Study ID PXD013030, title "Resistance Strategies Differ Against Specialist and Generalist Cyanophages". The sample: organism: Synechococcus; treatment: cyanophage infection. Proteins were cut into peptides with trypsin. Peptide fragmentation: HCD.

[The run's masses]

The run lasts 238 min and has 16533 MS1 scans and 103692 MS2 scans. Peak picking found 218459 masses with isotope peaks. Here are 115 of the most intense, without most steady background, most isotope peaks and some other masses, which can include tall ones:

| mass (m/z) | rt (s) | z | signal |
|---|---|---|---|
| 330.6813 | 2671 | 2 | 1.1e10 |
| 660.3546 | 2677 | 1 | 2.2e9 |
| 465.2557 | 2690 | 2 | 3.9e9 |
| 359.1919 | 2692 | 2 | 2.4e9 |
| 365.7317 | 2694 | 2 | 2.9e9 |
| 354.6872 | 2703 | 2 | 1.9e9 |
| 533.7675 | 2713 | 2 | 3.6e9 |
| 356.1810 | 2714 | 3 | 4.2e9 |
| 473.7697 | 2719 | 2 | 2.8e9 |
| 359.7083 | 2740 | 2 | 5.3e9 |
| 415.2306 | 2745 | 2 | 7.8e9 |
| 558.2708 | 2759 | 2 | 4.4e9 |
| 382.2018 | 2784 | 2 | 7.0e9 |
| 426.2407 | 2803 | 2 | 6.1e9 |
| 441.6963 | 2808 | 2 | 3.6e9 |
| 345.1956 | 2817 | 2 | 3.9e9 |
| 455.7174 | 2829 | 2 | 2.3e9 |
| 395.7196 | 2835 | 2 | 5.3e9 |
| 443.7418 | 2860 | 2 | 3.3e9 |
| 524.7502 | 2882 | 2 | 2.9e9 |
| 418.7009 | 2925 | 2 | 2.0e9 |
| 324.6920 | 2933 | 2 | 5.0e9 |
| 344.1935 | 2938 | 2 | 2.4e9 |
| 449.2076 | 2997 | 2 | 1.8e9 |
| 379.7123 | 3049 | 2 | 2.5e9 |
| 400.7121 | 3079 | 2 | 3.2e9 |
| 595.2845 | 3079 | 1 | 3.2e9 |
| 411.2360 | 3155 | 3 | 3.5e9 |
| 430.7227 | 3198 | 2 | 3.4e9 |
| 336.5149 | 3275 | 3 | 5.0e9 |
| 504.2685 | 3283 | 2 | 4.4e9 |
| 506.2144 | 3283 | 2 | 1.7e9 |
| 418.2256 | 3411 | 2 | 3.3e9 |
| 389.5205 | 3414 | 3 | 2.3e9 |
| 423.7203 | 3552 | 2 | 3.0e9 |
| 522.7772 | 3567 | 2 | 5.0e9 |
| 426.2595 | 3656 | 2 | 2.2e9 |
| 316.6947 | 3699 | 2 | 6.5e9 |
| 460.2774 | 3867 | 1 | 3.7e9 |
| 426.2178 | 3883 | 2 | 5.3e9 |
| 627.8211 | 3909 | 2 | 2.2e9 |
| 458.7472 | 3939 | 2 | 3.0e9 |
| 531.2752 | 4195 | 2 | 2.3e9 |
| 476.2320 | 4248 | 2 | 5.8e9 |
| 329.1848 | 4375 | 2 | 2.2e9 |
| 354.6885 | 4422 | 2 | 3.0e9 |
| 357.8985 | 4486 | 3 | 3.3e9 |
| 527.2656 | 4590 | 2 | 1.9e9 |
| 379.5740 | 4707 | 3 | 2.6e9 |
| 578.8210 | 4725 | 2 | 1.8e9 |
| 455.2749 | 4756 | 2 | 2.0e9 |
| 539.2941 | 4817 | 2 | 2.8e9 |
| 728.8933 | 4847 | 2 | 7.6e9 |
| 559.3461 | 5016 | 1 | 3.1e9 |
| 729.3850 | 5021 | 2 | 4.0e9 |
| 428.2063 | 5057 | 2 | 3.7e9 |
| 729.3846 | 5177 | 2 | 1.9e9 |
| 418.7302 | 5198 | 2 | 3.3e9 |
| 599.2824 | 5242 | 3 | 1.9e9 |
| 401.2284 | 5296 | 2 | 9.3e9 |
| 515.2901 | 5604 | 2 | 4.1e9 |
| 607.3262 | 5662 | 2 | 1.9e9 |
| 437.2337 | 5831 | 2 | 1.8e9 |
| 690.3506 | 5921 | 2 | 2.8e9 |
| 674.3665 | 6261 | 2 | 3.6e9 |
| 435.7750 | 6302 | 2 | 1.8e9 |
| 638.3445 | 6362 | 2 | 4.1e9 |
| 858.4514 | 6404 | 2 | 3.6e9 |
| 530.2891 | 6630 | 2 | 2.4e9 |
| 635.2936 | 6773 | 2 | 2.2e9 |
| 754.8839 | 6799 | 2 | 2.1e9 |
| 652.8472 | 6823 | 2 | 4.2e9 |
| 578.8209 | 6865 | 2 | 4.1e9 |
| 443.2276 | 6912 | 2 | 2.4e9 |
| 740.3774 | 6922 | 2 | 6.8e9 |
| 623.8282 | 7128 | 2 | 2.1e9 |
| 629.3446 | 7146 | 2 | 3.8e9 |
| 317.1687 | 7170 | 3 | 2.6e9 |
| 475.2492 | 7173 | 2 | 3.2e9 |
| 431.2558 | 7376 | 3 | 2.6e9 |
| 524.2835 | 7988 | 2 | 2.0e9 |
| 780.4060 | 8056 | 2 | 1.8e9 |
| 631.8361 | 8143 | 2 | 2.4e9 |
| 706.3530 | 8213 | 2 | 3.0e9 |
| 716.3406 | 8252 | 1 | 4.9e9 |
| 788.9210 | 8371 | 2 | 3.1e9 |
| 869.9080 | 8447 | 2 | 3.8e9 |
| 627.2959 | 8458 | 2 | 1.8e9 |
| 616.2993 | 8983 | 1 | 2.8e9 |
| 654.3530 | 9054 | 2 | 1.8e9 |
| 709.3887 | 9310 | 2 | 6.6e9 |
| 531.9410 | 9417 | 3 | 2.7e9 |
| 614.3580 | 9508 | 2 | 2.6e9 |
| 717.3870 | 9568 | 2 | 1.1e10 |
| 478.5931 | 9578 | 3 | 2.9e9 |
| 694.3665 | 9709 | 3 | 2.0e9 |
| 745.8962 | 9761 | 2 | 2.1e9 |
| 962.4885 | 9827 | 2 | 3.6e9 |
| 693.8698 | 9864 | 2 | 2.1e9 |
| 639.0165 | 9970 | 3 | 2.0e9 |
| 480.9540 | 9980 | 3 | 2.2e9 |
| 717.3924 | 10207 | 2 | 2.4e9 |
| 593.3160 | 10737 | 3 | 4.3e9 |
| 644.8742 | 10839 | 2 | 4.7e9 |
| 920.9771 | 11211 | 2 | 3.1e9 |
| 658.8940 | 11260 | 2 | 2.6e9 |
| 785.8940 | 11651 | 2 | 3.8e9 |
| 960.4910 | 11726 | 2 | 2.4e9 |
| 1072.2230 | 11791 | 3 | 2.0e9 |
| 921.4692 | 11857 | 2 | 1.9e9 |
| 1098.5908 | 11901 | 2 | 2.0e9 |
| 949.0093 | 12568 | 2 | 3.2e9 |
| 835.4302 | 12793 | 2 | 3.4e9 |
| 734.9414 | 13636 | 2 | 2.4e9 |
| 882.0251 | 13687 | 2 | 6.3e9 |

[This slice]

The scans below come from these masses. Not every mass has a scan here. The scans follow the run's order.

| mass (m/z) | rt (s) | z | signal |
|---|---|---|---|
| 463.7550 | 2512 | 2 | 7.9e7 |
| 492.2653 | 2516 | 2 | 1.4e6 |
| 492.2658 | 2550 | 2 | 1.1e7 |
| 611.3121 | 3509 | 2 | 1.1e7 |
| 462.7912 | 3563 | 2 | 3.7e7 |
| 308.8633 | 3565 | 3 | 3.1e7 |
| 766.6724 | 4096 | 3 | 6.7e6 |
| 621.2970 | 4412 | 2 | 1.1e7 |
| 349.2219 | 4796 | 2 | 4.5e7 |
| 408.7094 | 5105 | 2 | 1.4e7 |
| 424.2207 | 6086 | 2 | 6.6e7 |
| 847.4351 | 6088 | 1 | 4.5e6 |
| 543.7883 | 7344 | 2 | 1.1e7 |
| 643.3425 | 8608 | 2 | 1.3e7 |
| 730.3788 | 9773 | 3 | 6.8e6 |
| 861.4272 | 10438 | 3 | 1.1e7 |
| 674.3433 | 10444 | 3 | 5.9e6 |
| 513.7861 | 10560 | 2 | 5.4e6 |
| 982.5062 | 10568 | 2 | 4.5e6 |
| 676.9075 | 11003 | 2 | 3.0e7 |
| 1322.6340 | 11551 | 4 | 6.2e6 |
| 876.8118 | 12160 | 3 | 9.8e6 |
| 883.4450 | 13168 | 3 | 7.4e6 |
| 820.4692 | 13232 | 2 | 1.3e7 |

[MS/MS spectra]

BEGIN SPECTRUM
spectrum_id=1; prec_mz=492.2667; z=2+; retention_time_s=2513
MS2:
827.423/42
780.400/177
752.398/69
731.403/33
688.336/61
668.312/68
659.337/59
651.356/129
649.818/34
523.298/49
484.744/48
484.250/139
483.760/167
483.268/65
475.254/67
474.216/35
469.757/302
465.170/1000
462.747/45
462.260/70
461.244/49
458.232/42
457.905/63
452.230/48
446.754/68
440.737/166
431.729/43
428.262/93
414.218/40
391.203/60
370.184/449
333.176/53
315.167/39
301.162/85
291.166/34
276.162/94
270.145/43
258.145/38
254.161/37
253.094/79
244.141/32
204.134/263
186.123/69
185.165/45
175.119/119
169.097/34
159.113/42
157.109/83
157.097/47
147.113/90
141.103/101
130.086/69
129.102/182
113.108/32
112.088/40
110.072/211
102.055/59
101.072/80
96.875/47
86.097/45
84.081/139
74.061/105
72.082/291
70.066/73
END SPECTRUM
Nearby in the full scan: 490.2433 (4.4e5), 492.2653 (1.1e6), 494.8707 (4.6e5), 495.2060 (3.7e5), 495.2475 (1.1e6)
Best hit: RPPTAQEK(+57.02) (very weak); alternatively RPPTAQE(+57.02)K (very weak)
Positional isomers that this scan does not fully resolve.
Interpreted peaks, assuming the first:
y1: 204.134
y2: 333.176
y7: 827.423
y7++: 414.218
b2: 254.161
b5: 523.298
b6: 651.356
b7: 780.400
y1-H2O: 186.123
y2-H2O: 315.167
P immonium: 70.066
T immonium: 74.061
Q immonium: 101.072
E immonium: 102.055
R-NH3 immonium: 112.088

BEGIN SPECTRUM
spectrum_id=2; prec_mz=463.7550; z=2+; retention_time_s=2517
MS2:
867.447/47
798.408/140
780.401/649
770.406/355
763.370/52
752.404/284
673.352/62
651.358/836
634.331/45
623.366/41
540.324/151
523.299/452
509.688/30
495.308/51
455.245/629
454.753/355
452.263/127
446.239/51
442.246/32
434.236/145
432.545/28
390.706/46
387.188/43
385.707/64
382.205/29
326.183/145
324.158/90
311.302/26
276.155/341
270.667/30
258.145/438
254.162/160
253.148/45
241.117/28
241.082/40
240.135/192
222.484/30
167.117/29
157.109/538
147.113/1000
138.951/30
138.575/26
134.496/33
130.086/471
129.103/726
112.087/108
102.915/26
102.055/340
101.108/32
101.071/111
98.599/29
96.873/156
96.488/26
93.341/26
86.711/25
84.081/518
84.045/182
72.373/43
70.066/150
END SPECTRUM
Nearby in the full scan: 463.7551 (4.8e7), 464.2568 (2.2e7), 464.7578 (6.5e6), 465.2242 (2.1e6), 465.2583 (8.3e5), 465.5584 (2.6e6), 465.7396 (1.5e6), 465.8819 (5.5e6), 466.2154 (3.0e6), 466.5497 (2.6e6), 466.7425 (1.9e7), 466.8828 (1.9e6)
Best hit: RPPTAQEK (very strong)
Interpreted peaks:
y1: 147.113
y2: 276.155
y6: 673.352
y7: 770.406
y7++: 385.707
b2: 254.162
b4: 452.263
b5: 523.299
b6: 651.358
b6++: 326.183
b7: 780.401
b7++: 390.706
y1-H2O: 129.103
y1-NH3: 130.086
y2-H2O: 258.145
y3-NH3: 387.188
b5-H2O++: 253.148
b6-NH3: 634.331
b7-NH3: 763.370
a5: 495.308
a6: 623.366
a7: 752.404
precursor-H2O++: 454.753
precursor-NH3++: 455.245
P immonium: 70.066
E-H2O immonium: 84.045
K-NH3 immonium: 84.081
Q immonium: 101.071
K immonium: 101.108
E immonium: 102.055
R-NH3 immonium: 112.087

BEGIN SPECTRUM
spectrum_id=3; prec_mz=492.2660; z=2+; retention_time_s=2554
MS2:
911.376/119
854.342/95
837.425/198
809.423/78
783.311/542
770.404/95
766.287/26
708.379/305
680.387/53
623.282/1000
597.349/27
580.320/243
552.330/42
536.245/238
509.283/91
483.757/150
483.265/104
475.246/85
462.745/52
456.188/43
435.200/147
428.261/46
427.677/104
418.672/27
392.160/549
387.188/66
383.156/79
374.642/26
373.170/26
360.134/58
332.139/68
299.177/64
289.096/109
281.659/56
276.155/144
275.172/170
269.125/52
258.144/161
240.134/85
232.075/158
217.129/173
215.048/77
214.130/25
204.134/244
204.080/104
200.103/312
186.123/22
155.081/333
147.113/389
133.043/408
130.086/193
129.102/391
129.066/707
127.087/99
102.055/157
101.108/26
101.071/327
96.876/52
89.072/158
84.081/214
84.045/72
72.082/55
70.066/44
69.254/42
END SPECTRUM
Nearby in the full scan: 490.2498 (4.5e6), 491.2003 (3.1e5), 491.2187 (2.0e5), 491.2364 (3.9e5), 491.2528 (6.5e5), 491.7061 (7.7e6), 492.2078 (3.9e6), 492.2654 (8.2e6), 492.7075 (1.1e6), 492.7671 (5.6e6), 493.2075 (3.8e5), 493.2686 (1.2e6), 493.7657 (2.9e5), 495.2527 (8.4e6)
Compared with scan 2, this peptide measures about 57.02 Da heavier. The peaks in common include that scan's y1, y2 and y7. Shifted by that mass: scan 2's b4 to 509.283, b5 to 580.320, b6 to 708.379, b7 to 837.425.
Best hit: (+57.02)-RPPTAQEK (strong)
Interpreted peaks:
y1: 147.113
y2: 276.155
y7: 770.404
b1: 214.130
b4: 509.283
b5: 580.320
b6: 708.379
b7: 837.425
y1-H2O: 129.102
y1-NH3: 130.086
y2-H2O: 258.144
y3-NH3: 387.188
b5-H2O++: 281.659
a6: 680.387
a7: 809.423
precursor-H2O++: 483.265
precursor-NH3++: 483.757
P immonium: 70.066
E-H2O immonium: 84.045
K-NH3 immonium: 84.081
Q immonium: 101.071
K immonium: 101.108
E immonium: 102.055

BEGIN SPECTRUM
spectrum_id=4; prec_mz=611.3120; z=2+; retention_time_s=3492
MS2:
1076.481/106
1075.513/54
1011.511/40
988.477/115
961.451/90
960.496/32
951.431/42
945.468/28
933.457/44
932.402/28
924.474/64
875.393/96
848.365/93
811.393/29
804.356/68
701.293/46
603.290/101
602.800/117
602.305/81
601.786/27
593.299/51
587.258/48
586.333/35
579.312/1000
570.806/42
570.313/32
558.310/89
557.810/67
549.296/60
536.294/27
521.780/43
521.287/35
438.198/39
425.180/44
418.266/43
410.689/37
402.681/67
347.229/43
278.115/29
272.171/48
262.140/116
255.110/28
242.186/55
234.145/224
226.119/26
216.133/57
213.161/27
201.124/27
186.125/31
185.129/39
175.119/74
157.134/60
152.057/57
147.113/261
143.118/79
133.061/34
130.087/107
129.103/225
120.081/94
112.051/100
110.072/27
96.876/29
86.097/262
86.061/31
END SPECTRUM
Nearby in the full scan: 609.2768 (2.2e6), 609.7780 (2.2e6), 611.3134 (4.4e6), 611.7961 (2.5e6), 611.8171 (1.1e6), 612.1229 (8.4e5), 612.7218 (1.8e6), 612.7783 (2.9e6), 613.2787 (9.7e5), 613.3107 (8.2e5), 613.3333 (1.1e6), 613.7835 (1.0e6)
Best hit: RLEEM(+15.99)EALSK (strong)
Interpreted peaks:
y1: 147.113
y2: 234.145
y3: 347.229
y4: 418.266
b6: 804.356
b6++: 402.681
b7: 875.393
b7++: 438.198
b8: 988.477
b9: 1075.513
y1-H2O: 129.103
y1-NH3: 130.087
y2-H2O: 216.133
b7-CH4SO: 811.393
b8-CH4SO: 924.474
b9-CH4SO: 1011.511
precursor-CH4SO++: 579.312
precursor-H2O++: 602.305
precursor-NH3++: 602.800
L/I immonium: 86.097
Likely also present: SNRNDNFIDK (2+), giving y2 262.140, b5 587.258, b6 701.293, b7 848.365, b8 961.451, b9 1076.481

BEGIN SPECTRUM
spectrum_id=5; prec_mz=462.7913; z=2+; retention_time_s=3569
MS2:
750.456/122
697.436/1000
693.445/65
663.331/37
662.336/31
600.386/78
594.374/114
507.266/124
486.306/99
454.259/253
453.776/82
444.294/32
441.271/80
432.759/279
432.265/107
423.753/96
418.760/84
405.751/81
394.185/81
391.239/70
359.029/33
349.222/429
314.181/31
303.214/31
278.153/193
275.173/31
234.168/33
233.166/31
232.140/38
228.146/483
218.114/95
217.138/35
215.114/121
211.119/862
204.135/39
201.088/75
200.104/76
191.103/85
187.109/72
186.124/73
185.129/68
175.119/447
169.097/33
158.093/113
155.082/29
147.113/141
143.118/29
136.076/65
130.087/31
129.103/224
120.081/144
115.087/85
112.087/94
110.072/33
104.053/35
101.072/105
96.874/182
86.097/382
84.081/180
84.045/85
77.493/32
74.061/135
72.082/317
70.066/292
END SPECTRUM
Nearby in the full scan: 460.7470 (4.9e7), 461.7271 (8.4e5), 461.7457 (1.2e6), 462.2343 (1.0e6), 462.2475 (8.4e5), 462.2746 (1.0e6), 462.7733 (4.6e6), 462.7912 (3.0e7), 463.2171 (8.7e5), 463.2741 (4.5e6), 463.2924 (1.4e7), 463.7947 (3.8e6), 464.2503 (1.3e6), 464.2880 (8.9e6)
Best hit: ARPGVLVGR (very strong)
Interpreted peaks:
y1: 175.119
y2: 232.140
y4: 444.294
y6: 600.386
y7: 697.436
y7++: 349.222
b2: 228.146
b6: 594.374
b7: 693.445
b8: 750.456
y1-NH3: 158.093
y2-NH3: 215.114
y3-NH3: 314.181
y8-NH3++: 418.760
b2-NH3: 211.119
internal PG: 155.082
P immonium: 70.066
V immonium: 72.082
L/I immonium: 86.097
R-NH3 immonium: 112.087

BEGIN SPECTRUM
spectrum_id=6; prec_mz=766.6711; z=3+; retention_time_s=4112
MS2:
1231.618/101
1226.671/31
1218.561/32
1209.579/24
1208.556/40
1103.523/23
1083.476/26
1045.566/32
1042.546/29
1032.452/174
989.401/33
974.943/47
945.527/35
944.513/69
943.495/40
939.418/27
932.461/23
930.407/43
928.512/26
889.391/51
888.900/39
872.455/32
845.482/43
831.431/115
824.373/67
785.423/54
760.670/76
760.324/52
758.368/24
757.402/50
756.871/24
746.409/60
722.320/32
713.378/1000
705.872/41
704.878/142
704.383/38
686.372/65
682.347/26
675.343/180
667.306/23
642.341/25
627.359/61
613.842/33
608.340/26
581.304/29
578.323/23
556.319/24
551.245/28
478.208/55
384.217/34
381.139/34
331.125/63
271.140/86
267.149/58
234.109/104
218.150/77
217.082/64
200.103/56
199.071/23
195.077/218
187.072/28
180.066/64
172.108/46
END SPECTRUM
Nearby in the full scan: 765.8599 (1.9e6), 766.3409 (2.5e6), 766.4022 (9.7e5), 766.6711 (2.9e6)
Best hit: RSLQAASASAC(+57.02)DKADDETADTN selected as M+1 (very strong)
Interpreted peaks:
y2: 234.109
b5: 556.319
b6: 627.359
b8: 785.423
b9: 872.455
b10: 943.495
b11: 1103.523
b12: 1218.561
b16++: 824.373
b17++: 888.900
b18++: 939.418
b19++: 974.943
b20++: 1032.452
y2-NH3: 217.082
y3-H2O: 331.125
b8-H2O++: 384.217
b18-H2O++: 930.407
precursor-H2O+++: 760.324
precursor-NH3+++: 760.670
internal QAA: 271.140

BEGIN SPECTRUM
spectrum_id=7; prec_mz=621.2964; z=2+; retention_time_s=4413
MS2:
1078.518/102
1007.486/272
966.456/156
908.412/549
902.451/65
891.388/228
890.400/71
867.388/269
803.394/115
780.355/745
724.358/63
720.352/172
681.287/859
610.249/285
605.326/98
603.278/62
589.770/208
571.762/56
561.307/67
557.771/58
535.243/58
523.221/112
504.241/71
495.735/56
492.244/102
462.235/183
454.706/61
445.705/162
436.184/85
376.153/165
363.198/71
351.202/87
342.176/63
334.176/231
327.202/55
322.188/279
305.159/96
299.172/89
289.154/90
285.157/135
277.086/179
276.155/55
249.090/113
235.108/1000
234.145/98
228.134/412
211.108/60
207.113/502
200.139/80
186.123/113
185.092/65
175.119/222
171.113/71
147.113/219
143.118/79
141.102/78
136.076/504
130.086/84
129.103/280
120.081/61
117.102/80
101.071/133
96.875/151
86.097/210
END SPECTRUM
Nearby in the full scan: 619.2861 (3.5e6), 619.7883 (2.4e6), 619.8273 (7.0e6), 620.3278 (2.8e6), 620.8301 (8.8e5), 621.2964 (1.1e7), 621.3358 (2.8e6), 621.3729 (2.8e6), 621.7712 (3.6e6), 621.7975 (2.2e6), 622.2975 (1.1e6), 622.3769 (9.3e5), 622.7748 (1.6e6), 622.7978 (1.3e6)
Best hit: YAVQVASSC(+57.02)EK (very strong)
Interpreted peaks:
y1: 147.113
y2: 276.155
y3: 436.184
y4: 523.221
y5: 610.249
y6: 681.287
y7: 780.355
y8: 908.412
y8++: 454.706
y9: 1007.486
y9++: 504.241
y10: 1078.518
b2: 235.108
b3: 334.176
b4: 462.235
b5: 561.307
y1-H2O: 129.103
y1-NH3: 130.086
y8-H2O: 890.400
y8-NH3: 891.388
y8-H2O++: 445.705
y9-NH3++: 495.735
a2: 207.113
internal AV-CO: 143.118
internal AV: 171.113
internal VQ-CO: 200.139
internal VQ: 228.134
internal AVQ: 299.172
internal VQV: 327.202
Q immonium: 101.071
Y immonium: 136.076

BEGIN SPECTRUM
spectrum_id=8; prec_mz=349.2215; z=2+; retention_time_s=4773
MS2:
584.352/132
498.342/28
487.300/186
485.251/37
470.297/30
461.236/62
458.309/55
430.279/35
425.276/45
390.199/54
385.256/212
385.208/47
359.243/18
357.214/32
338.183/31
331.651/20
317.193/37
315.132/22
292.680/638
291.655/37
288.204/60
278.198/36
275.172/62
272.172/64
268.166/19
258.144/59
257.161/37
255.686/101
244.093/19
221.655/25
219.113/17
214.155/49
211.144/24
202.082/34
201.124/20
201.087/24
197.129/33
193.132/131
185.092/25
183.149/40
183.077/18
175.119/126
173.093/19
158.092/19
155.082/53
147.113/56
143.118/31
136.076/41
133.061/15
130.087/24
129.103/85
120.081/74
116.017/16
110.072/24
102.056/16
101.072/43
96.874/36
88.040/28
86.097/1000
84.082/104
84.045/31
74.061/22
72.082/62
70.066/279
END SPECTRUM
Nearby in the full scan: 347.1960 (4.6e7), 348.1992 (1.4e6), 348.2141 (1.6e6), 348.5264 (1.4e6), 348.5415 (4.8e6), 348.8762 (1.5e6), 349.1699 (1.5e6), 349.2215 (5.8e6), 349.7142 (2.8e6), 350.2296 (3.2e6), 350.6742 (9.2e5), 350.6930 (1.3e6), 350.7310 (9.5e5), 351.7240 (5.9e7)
Best hit: IPGLAAR (strong)
Interpreted peaks:
y1: 175.119
y3: 317.193
y4: 430.279
y5: 487.300
y6: 584.352
y6++: 292.680
b2: 211.144
b3: 268.166
y1-NH3: 158.092
b2-H2O: 193.132
a2: 183.149
internal PG: 155.082
P immonium: 70.066
L/I immonium: 86.097

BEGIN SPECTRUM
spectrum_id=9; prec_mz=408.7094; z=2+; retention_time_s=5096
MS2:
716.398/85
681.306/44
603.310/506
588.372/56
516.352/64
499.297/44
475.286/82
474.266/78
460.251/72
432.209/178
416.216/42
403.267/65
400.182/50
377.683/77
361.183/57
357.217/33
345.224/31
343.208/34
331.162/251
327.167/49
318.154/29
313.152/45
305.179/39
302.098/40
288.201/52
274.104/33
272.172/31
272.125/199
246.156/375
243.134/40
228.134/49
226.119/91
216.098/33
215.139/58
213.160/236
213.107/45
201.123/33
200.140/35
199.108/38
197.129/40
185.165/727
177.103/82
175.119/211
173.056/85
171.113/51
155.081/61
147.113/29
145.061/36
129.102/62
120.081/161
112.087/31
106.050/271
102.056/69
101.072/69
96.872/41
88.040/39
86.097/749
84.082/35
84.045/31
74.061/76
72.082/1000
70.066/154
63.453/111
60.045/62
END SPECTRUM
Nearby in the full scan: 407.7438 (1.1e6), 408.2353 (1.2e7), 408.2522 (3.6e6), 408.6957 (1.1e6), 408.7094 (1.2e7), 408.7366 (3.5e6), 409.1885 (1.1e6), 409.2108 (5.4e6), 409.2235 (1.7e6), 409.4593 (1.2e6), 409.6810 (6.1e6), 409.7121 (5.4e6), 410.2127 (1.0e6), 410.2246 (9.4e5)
Best hit: GDVLTPGAS (very strong)
Interpreted peaks:
y1: 106.050
y4: 331.162
y5: 432.209
b2: 173.056
b3: 272.125
y1-H2O: 88.040
y3-H2O: 216.098
y4-H2O: 313.152
a2: 145.061
internal PGA: 226.119
internal TPGA: 327.167
S immonium: 60.045
P immonium: 70.066
V immonium: 72.082
T immonium: 74.061
L/I immonium: 86.097

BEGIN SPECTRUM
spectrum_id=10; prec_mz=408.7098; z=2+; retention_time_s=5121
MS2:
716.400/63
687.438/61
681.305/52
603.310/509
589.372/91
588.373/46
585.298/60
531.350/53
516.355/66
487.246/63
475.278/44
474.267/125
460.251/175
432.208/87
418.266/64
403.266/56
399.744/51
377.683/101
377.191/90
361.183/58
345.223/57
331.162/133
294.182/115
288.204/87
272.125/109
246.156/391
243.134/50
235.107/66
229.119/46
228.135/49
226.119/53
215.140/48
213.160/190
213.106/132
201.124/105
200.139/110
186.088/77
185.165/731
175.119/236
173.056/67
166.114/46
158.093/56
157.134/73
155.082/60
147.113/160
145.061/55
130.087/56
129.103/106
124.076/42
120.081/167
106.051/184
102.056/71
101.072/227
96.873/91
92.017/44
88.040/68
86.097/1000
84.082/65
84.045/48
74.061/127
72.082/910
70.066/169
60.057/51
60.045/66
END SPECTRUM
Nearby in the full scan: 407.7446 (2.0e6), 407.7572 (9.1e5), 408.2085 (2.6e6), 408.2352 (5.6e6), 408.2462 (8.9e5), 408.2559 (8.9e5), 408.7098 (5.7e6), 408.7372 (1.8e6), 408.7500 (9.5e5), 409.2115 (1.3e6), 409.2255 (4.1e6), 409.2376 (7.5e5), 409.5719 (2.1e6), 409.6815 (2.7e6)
Same precursor as scan 9 and at about the same time. The peaks in common include scan 9's b2, b3, y1, y4 and y5.
Best hit: GDVLTPGAS (strong)
Interpreted peaks:
y1: 106.051
y4: 331.162
y5: 432.208
b2: 173.056
b3: 272.125
y1-H2O: 88.040
a2: 145.061
internal PGA: 226.119
S immonium: 60.045
P immonium: 70.066
V immonium: 72.082
T immonium: 74.061
L/I immonium: 86.097

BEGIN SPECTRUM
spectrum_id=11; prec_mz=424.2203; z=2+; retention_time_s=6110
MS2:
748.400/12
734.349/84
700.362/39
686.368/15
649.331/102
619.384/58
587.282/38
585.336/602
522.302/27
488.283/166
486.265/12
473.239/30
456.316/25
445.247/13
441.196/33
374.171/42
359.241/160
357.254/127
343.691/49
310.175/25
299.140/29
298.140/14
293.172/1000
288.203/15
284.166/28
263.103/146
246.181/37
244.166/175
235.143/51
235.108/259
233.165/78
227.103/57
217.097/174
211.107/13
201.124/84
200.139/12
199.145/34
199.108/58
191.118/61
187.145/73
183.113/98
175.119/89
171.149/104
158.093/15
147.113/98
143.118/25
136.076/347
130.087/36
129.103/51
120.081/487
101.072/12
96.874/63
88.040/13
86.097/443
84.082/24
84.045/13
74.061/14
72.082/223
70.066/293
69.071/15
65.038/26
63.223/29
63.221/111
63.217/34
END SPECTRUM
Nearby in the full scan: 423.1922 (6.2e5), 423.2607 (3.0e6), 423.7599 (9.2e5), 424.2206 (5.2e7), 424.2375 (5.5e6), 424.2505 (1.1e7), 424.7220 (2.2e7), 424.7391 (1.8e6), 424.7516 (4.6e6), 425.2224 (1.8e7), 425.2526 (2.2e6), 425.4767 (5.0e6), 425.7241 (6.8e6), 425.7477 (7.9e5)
Best hit: FDPEAIR (very strong)
Interpreted peaks:
y1: 175.119
y2: 288.203
y3: 359.241
y4: 488.283
y5: 585.336
y5++: 293.172
y6: 700.362
b2: 263.103
y1-NH3: 158.093
y5-H2O++: 284.166
a2: 235.108
internal PE-CO: 199.108
internal PE: 227.103
internal PEA: 298.140
P immonium: 70.066
E-H2O immonium: 84.045
L/I immonium: 86.097
D immonium: 88.040
F immonium: 120.081

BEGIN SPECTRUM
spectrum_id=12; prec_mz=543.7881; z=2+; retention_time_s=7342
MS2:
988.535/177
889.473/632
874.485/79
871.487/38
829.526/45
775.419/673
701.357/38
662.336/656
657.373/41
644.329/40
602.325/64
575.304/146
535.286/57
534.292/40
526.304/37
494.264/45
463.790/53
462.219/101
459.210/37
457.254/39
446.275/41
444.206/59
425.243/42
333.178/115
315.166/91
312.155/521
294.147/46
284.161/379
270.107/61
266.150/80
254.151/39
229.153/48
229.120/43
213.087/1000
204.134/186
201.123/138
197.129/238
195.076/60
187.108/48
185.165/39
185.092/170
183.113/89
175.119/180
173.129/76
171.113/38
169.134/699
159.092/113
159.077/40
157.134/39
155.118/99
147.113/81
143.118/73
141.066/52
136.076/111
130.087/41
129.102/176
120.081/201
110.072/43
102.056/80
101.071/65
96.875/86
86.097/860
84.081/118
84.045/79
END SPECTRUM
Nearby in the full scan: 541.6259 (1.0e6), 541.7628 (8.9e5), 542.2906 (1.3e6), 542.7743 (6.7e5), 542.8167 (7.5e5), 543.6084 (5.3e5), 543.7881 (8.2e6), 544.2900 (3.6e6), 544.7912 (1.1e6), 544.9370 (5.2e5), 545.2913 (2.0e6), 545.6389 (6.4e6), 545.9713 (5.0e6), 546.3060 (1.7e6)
Best hit: (+26.02)-EGVISLEEGK (strong)
Interpreted peaks:
y1: 147.113
y2: 204.134
y3: 333.178
y4: 462.219
y5: 575.304
y6: 662.336
y7: 775.419
y8: 874.485
b2: 213.087
b3: 312.155
b4: 425.243
y1-H2O: 129.102
y1-NH3: 130.087
y2-NH3: 187.108
y3-H2O: 315.166
y4-H2O: 444.206
y6-H2O: 644.329
y9-H2O++: 457.254
b2-H2O: 195.076
b3-H2O: 294.147
b5-H2O: 494.264
a2: 185.092
a3: 284.161
internal IS-CO: 173.129
internal IS-H2O: 183.113
internal IS: 201.123
internal SLEE: 459.210
E-H2O immonium: 84.045
K-NH3 immonium: 84.081
L/I immonium: 86.097
E immonium: 102.056

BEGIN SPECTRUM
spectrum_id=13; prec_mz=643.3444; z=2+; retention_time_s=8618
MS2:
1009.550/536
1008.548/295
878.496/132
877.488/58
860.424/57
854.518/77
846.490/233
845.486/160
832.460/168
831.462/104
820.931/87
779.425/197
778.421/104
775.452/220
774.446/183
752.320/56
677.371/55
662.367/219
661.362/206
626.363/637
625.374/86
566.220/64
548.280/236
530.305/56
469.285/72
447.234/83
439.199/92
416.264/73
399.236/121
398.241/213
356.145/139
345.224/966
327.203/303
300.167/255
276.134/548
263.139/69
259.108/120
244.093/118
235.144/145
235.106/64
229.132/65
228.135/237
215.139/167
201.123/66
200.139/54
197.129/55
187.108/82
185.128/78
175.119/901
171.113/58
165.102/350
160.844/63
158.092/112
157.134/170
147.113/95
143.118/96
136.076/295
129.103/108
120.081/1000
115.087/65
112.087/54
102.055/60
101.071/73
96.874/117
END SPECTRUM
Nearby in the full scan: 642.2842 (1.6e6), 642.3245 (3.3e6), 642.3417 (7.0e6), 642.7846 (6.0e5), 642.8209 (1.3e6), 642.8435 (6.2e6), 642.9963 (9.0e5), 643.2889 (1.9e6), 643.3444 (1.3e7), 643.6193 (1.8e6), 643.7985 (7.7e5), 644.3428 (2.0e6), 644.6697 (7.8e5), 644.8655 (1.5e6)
Best hit: unknown
Several fragments fit a peptide of similar m/z: GDAYVTFGLGQR (2+), giving y1 175.119, b3 244.093, y5 530.305, y6 677.371, y7 778.421, y8 877.488

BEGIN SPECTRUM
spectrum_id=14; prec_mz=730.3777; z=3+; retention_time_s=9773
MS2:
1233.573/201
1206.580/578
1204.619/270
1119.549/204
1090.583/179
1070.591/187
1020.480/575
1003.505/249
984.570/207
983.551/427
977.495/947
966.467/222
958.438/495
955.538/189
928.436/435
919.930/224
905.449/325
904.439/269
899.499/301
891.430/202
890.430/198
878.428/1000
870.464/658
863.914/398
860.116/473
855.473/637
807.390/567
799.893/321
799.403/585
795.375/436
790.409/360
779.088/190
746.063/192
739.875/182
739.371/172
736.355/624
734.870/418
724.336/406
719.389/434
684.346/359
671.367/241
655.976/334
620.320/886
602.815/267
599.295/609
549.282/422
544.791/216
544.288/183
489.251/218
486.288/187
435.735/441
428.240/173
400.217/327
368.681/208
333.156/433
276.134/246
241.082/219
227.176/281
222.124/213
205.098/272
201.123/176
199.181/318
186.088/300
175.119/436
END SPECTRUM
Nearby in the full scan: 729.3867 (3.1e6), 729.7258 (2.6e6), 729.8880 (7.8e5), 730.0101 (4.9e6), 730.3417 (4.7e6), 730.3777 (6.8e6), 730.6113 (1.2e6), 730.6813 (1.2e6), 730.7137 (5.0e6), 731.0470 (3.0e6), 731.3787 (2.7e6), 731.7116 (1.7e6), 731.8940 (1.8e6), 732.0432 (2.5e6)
Best hit: RVVMGQQAISVDDAVATLC(+57.02)R (very strong)
Interpreted peaks:
y1: 175.119
y4: 549.282
y5: 620.320
y6: 719.389
y8: 905.449
y9: 1020.480
y10: 1119.549
y11: 1206.580
b4: 486.288
b6: 671.367
b7++: 400.217
b8: 870.464
b8++: 435.735
b9: 983.551
Likely also present: FGQEEETYNIVAAHGYFGR (3+), giving b2 205.098, b3 333.156, y5 599.295, y6 736.355, y7 807.390, y8 878.428, y9 977.495, y10 1090.583, y11 1204.619

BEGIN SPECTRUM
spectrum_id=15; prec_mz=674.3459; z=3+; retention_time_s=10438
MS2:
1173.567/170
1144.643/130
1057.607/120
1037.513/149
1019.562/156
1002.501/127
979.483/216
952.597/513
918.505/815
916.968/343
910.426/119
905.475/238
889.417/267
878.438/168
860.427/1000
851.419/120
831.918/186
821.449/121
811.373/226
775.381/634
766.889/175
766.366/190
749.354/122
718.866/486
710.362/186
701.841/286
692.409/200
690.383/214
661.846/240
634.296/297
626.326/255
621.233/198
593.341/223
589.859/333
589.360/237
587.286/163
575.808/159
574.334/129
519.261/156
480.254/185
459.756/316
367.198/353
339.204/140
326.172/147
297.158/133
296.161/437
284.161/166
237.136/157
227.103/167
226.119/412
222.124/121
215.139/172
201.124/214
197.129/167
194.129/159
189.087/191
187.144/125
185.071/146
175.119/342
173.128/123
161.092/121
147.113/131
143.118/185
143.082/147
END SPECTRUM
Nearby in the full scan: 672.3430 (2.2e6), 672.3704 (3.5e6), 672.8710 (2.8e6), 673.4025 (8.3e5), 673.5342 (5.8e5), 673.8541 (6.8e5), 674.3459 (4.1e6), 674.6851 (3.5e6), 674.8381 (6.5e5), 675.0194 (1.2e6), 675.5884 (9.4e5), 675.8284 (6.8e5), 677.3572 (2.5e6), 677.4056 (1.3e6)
Best hit: STIGLFTQH(+57.02)TAEEFNIR (strong)
Interpreted peaks:
y1: 175.119
y7: 878.438
y8: 979.483
y9: 1173.567
y9++: 587.286
y11++: 701.841
y12++: 775.381
y13++: 831.918
y14++: 860.427
y15++: 916.968
b2: 189.087
y12-H2O++: 766.366
y14-H2O++: 851.419
b3-H2O: 284.161
a2: 161.092

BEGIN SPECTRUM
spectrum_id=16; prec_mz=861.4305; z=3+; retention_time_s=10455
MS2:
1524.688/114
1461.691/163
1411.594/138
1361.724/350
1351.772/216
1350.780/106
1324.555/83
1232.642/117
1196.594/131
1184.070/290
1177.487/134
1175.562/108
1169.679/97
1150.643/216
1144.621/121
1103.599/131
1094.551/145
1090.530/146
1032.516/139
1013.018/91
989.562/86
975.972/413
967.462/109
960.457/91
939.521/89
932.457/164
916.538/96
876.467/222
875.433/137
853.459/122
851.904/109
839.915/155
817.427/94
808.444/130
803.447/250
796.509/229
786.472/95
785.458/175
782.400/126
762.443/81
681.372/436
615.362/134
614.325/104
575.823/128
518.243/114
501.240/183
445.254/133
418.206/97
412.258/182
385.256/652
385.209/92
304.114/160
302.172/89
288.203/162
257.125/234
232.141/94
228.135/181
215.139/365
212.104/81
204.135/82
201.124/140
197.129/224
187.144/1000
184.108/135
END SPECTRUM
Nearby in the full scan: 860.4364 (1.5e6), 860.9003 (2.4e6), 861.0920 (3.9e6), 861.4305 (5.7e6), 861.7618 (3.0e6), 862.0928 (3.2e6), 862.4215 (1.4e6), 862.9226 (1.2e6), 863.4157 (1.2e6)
Best hit: unassigned

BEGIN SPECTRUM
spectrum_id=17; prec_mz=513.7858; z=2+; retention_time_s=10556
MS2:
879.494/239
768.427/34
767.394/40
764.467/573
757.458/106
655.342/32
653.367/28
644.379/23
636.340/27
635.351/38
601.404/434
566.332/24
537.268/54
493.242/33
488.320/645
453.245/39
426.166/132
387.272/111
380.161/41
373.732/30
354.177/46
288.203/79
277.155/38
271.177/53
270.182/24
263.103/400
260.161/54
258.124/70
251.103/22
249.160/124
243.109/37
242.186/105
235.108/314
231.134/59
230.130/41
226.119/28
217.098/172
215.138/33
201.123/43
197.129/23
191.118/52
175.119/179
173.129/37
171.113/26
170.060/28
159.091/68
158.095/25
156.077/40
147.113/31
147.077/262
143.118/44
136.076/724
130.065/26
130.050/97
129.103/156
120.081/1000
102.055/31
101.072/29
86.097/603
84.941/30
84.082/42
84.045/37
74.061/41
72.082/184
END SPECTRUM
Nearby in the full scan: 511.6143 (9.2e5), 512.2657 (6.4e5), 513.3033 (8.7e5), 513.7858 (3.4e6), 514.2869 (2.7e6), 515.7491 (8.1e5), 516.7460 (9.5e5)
Best hit: FDYLTVLR (very strong)
Interpreted peaks:
y1: 175.119
y2: 288.203
y3: 387.272
y4: 488.320
y5: 601.404
y6: 764.467
y7: 879.494
b2: 263.103
b3: 426.166
y1-NH3: 158.095
y2-NH3: 271.177
y6-H2O++: 373.732
a2: 235.108
internal TV-CO: 173.129
internal LT-H2O: 197.129
internal TV: 201.123
internal LT: 215.138
internal YL-CO: 249.160
internal YL: 277.155
V immonium: 72.082
T immonium: 74.061
L/I immonium: 86.097
F immonium: 120.081
Y immonium: 136.076

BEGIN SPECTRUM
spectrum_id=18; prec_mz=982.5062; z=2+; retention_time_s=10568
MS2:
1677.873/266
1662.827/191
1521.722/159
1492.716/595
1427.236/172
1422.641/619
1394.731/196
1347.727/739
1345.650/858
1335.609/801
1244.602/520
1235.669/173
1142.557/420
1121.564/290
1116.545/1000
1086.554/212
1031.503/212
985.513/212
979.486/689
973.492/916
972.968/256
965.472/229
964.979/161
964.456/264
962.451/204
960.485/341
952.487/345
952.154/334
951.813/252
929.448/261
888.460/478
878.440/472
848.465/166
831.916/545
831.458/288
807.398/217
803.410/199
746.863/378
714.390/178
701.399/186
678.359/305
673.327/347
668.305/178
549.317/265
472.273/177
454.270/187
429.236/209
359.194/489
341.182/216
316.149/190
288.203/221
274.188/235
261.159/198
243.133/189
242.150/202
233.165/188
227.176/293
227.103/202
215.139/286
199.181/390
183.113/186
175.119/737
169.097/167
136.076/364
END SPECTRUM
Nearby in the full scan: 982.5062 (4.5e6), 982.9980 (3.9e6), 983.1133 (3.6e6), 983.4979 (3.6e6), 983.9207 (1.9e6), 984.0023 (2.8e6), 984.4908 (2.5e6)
Compared with scan 15, the neutral mass is about 57.02 Da lighter. Shared peaks include scan 15's y1, y7 and y8. Moved by the same mass, divided by the ion's charge: scan 15's y9 to 1116.545, y11++ to 673.327, y12++ to 746.863, y13++ to 803.410, y14++ to 831.916.
Best hit: STIGLFTQHTAEEFNIR (strong)
Interpreted peaks:
y1: 175.119
y2: 288.203
y4: 549.317
y5: 678.359
y6: 807.398
y7: 878.440
y8: 979.486
y9: 1116.545
y10: 1244.602
y11: 1345.650
y11++: 673.327
y12: 1492.716
y12++: 746.863
y13++: 803.410
y14: 1662.827
y14++: 831.916
y15++: 888.460
b4: 359.194
b5: 472.273
b9: 985.513
b10: 1086.554
y8-NH3: 962.451
b4-H2O: 341.182
b5-H2O: 454.270
precursor-H2O++: 973.492
internal TI: 215.139
internal LF-CO: 233.165
internal LF: 261.159

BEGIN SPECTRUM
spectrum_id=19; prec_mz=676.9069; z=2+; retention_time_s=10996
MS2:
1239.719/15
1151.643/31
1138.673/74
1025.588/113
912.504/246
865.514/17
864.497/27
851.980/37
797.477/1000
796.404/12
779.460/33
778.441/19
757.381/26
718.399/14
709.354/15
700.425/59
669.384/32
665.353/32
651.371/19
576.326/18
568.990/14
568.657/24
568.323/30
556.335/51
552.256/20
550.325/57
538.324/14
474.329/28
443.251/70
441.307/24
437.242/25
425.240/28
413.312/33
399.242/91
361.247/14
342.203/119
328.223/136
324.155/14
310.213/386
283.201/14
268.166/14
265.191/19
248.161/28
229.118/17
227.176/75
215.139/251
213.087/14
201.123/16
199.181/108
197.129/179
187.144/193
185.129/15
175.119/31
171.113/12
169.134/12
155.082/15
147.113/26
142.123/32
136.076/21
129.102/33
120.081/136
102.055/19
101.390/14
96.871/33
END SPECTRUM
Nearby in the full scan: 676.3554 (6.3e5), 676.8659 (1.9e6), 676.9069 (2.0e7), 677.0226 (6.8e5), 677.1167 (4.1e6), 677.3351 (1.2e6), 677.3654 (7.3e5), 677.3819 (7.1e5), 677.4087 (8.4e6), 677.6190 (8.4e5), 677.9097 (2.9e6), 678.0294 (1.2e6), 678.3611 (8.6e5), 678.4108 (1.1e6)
Best hit: ITLLDPPELITK (very strong)
Interpreted peaks:
y1: 147.113
y2: 248.161
y3: 361.247
y4: 474.329
y6: 700.425
y7: 797.477
y7++: 399.242
y8: 912.504
y9: 1025.588
y10: 1138.673
y11: 1239.719
b2: 215.139
b3: 328.223
b4: 441.307
b5: 556.335
y1-H2O: 129.102
y6-NH3++: 342.203
y7-H2O: 779.460
b2-H2O: 197.129
b3-H2O: 310.213
b5-H2O: 538.324
a2: 187.144
a4: 413.312
internal LL-CO: 199.181
internal LD-CO: 201.123
internal DP: 213.087
internal LL: 227.176
internal LD: 229.118
internal PPE: 324.155
internal PPEL: 437.242
internal TLLD: 443.251
internal PPELI: 550.325
internal PPELIT: 651.371
E immonium: 102.055

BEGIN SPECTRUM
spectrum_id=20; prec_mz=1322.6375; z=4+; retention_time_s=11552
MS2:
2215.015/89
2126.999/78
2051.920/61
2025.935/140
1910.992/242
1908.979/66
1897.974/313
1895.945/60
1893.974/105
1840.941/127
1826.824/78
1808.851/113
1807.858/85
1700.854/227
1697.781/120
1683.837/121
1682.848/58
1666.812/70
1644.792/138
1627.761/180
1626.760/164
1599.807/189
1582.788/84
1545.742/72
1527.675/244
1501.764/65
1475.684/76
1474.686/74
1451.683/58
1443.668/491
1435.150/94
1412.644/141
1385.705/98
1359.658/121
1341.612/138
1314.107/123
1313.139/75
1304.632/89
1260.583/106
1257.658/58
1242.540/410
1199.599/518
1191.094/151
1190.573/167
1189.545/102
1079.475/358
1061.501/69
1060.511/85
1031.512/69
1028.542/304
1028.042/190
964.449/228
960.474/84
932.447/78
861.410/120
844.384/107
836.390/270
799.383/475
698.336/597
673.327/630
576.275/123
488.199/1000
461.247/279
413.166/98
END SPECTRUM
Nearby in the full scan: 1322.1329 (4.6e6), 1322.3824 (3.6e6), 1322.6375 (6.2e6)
Best hit: unknown

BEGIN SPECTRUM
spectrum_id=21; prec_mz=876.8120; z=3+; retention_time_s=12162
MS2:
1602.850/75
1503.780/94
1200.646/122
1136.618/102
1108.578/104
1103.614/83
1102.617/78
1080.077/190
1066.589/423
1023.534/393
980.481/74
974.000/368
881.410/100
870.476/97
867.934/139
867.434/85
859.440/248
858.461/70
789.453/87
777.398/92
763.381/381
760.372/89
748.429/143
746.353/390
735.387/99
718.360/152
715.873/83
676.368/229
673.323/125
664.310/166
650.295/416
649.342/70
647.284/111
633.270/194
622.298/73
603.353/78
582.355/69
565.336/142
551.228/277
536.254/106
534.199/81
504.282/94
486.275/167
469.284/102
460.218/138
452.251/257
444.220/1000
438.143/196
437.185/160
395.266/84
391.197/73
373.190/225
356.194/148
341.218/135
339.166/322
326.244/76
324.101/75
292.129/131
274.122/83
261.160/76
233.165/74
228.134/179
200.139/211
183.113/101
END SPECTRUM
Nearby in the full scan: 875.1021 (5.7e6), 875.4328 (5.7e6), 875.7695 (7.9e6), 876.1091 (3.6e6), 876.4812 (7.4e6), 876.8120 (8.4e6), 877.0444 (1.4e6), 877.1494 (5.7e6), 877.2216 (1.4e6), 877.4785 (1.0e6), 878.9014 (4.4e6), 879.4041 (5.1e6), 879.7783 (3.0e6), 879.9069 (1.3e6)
Best hit: QVQLLVGSQEGTAHLPLAILDPGDR selected as M+1 (strong)
Interpreted peaks:
y4: 444.220
y10: 1066.589
y19++: 974.000
y20++: 1023.534
y21++: 1080.077
y22++: 1136.618
y23++: 1200.646
b2: 228.134
b3: 356.194
b5: 582.355
b3-NH3: 339.166
b4-NH3: 452.251
b5-NH3: 565.336
b14-H2O++: 715.873
a2: 200.139
precursor-H2O+++: 870.476
internal LLV: 326.244
internal VQL: 341.218
internal LPLA: 395.266

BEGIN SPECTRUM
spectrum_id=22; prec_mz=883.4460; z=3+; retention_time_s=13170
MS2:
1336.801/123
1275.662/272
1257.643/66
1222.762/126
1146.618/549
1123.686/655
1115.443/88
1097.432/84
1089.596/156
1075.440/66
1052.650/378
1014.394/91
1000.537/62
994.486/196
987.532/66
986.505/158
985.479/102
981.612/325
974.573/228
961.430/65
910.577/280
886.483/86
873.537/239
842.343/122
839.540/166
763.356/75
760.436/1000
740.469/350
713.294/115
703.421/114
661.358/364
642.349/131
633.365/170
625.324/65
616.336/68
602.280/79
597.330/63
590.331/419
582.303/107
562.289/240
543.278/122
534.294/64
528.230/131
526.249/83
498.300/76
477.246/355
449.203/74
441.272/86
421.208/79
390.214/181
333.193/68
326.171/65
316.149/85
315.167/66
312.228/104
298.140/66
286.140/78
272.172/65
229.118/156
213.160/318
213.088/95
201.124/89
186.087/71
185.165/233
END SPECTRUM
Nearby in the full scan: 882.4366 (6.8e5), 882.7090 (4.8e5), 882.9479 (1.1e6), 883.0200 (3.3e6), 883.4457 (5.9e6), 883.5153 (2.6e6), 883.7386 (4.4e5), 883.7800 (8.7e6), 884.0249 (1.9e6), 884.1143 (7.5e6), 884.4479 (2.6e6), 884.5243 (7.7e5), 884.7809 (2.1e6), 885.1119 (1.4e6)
Best hit: LVVEGYPDLSDGQEGDTIGILSGWK (very strong)
Interpreted peaks:
y2: 333.193
y3: 390.214
y4: 477.246
y5: 590.331
y6: 703.421
y7: 760.436
y9: 974.573
y10: 1089.596
y11: 1146.618
y12: 1275.662
y19++: 994.486
b2: 213.160
b3: 312.228
b4: 441.272
b6: 661.358
y12-H2O: 1257.643
y19-H2O++: 985.479
a2: 185.165
a6: 633.365
internal GQ: 186.087
internal LS: 201.124
internal PD: 213.088
internal VEG: 286.140
internal PDL: 326.171
internal VEGY: 449.203
internal PDLSD: 528.230
Likely also present: VESLNVAAAAVPLLLER (2+), giving b2 229.118, b3 316.149, b5 543.278, b6 642.349, y6 740.469, y7 839.540, y8 910.577, y9 981.612, y10 1052.650, y11 1123.686, y12 1222.762, y13 1336.801

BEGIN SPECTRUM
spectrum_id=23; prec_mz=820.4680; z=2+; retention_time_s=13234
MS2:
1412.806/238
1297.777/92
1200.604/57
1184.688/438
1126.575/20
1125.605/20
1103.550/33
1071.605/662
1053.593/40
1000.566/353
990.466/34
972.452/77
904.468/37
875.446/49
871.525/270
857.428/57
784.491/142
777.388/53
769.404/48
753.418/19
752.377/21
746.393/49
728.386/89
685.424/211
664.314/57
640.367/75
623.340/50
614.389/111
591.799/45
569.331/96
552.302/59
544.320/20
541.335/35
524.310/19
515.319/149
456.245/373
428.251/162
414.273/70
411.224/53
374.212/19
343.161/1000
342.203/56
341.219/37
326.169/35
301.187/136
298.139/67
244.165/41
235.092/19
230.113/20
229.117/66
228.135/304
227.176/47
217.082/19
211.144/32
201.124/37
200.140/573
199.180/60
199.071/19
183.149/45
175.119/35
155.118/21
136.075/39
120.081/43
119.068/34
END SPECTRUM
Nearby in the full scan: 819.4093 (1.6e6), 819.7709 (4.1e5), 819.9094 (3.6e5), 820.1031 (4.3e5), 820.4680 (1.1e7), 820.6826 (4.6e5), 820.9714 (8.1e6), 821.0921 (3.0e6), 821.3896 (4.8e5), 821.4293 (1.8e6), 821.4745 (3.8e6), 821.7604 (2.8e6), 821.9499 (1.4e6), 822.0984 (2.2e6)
Best hit: (+57.02)-GIDILAESVAVTLGPK (weak)
Interpreted peaks:
y2: 244.165
y3: 301.187
y4: 414.273
y5: 515.319
y6: 614.389
y7: 685.424
y8: 784.491
y9: 871.525
y10: 1000.566
y11: 1071.605
y12: 1184.688
y13: 1297.777
y14: 1412.806
b2: 228.135
b3: 343.161
b4: 456.245
b5: 569.331
b6: 640.367
b7: 769.404
b11: 1125.605
y11-H2O: 1053.593
a2: 200.140
a4: 428.251
a5: 541.335
internal ES-H2O: 199.071
internal IL-CO: 199.180
internal VT: 201.124
internal ES: 217.082
internal IL: 227.176
internal ID: 229.117
internal IDI: 342.203

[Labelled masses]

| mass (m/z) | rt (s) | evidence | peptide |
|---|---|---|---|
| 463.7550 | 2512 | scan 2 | RPPTAQEK |
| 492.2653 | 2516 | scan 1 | RPPTAQEK(+57.02) (only a guess) |
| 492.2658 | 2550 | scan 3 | (+57.02)-RPPTAQEK |
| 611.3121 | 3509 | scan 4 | RLEEM(+15.99)EALSK |
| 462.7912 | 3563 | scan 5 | ARPGVLVGR |
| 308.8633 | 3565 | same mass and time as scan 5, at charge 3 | ARPGVLVGR |
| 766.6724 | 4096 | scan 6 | RSLQAASASAC(+57.02)DKADDETADTN selected as M+1 |
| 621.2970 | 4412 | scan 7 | YAVQVASSC(+57.02)EK |
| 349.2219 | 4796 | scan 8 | IPGLAAR |
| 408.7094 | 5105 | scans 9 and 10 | GDVLTPGAS |
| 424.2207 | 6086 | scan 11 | FDPEAIR |
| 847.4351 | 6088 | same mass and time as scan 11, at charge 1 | FDPEAIR |
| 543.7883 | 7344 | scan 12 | (+26.02)-EGVISLEEGK |
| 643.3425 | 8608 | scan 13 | no label |
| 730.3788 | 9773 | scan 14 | RVVMGQQAISVDDAVATLC(+57.02)R |
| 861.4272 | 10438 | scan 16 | no label |
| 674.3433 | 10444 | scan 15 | STIGLFTQH(+57.02)TAEEFNIR |
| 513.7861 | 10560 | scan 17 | FDYLTVLR |
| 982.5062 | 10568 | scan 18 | STIGLFTQHTAEEFNIR |
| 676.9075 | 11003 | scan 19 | ITLLDPPELITK |
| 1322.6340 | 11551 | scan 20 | no label |
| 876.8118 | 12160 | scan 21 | QVQLLVGSQEGTAHLPLAILDPGDR selected as M+1 |
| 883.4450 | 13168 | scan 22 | LVVEGYPDLSDGQEGDTIGILSGWK |
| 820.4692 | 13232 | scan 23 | (+57.02)-GIDILAESVAVTLGPK (uncertain) |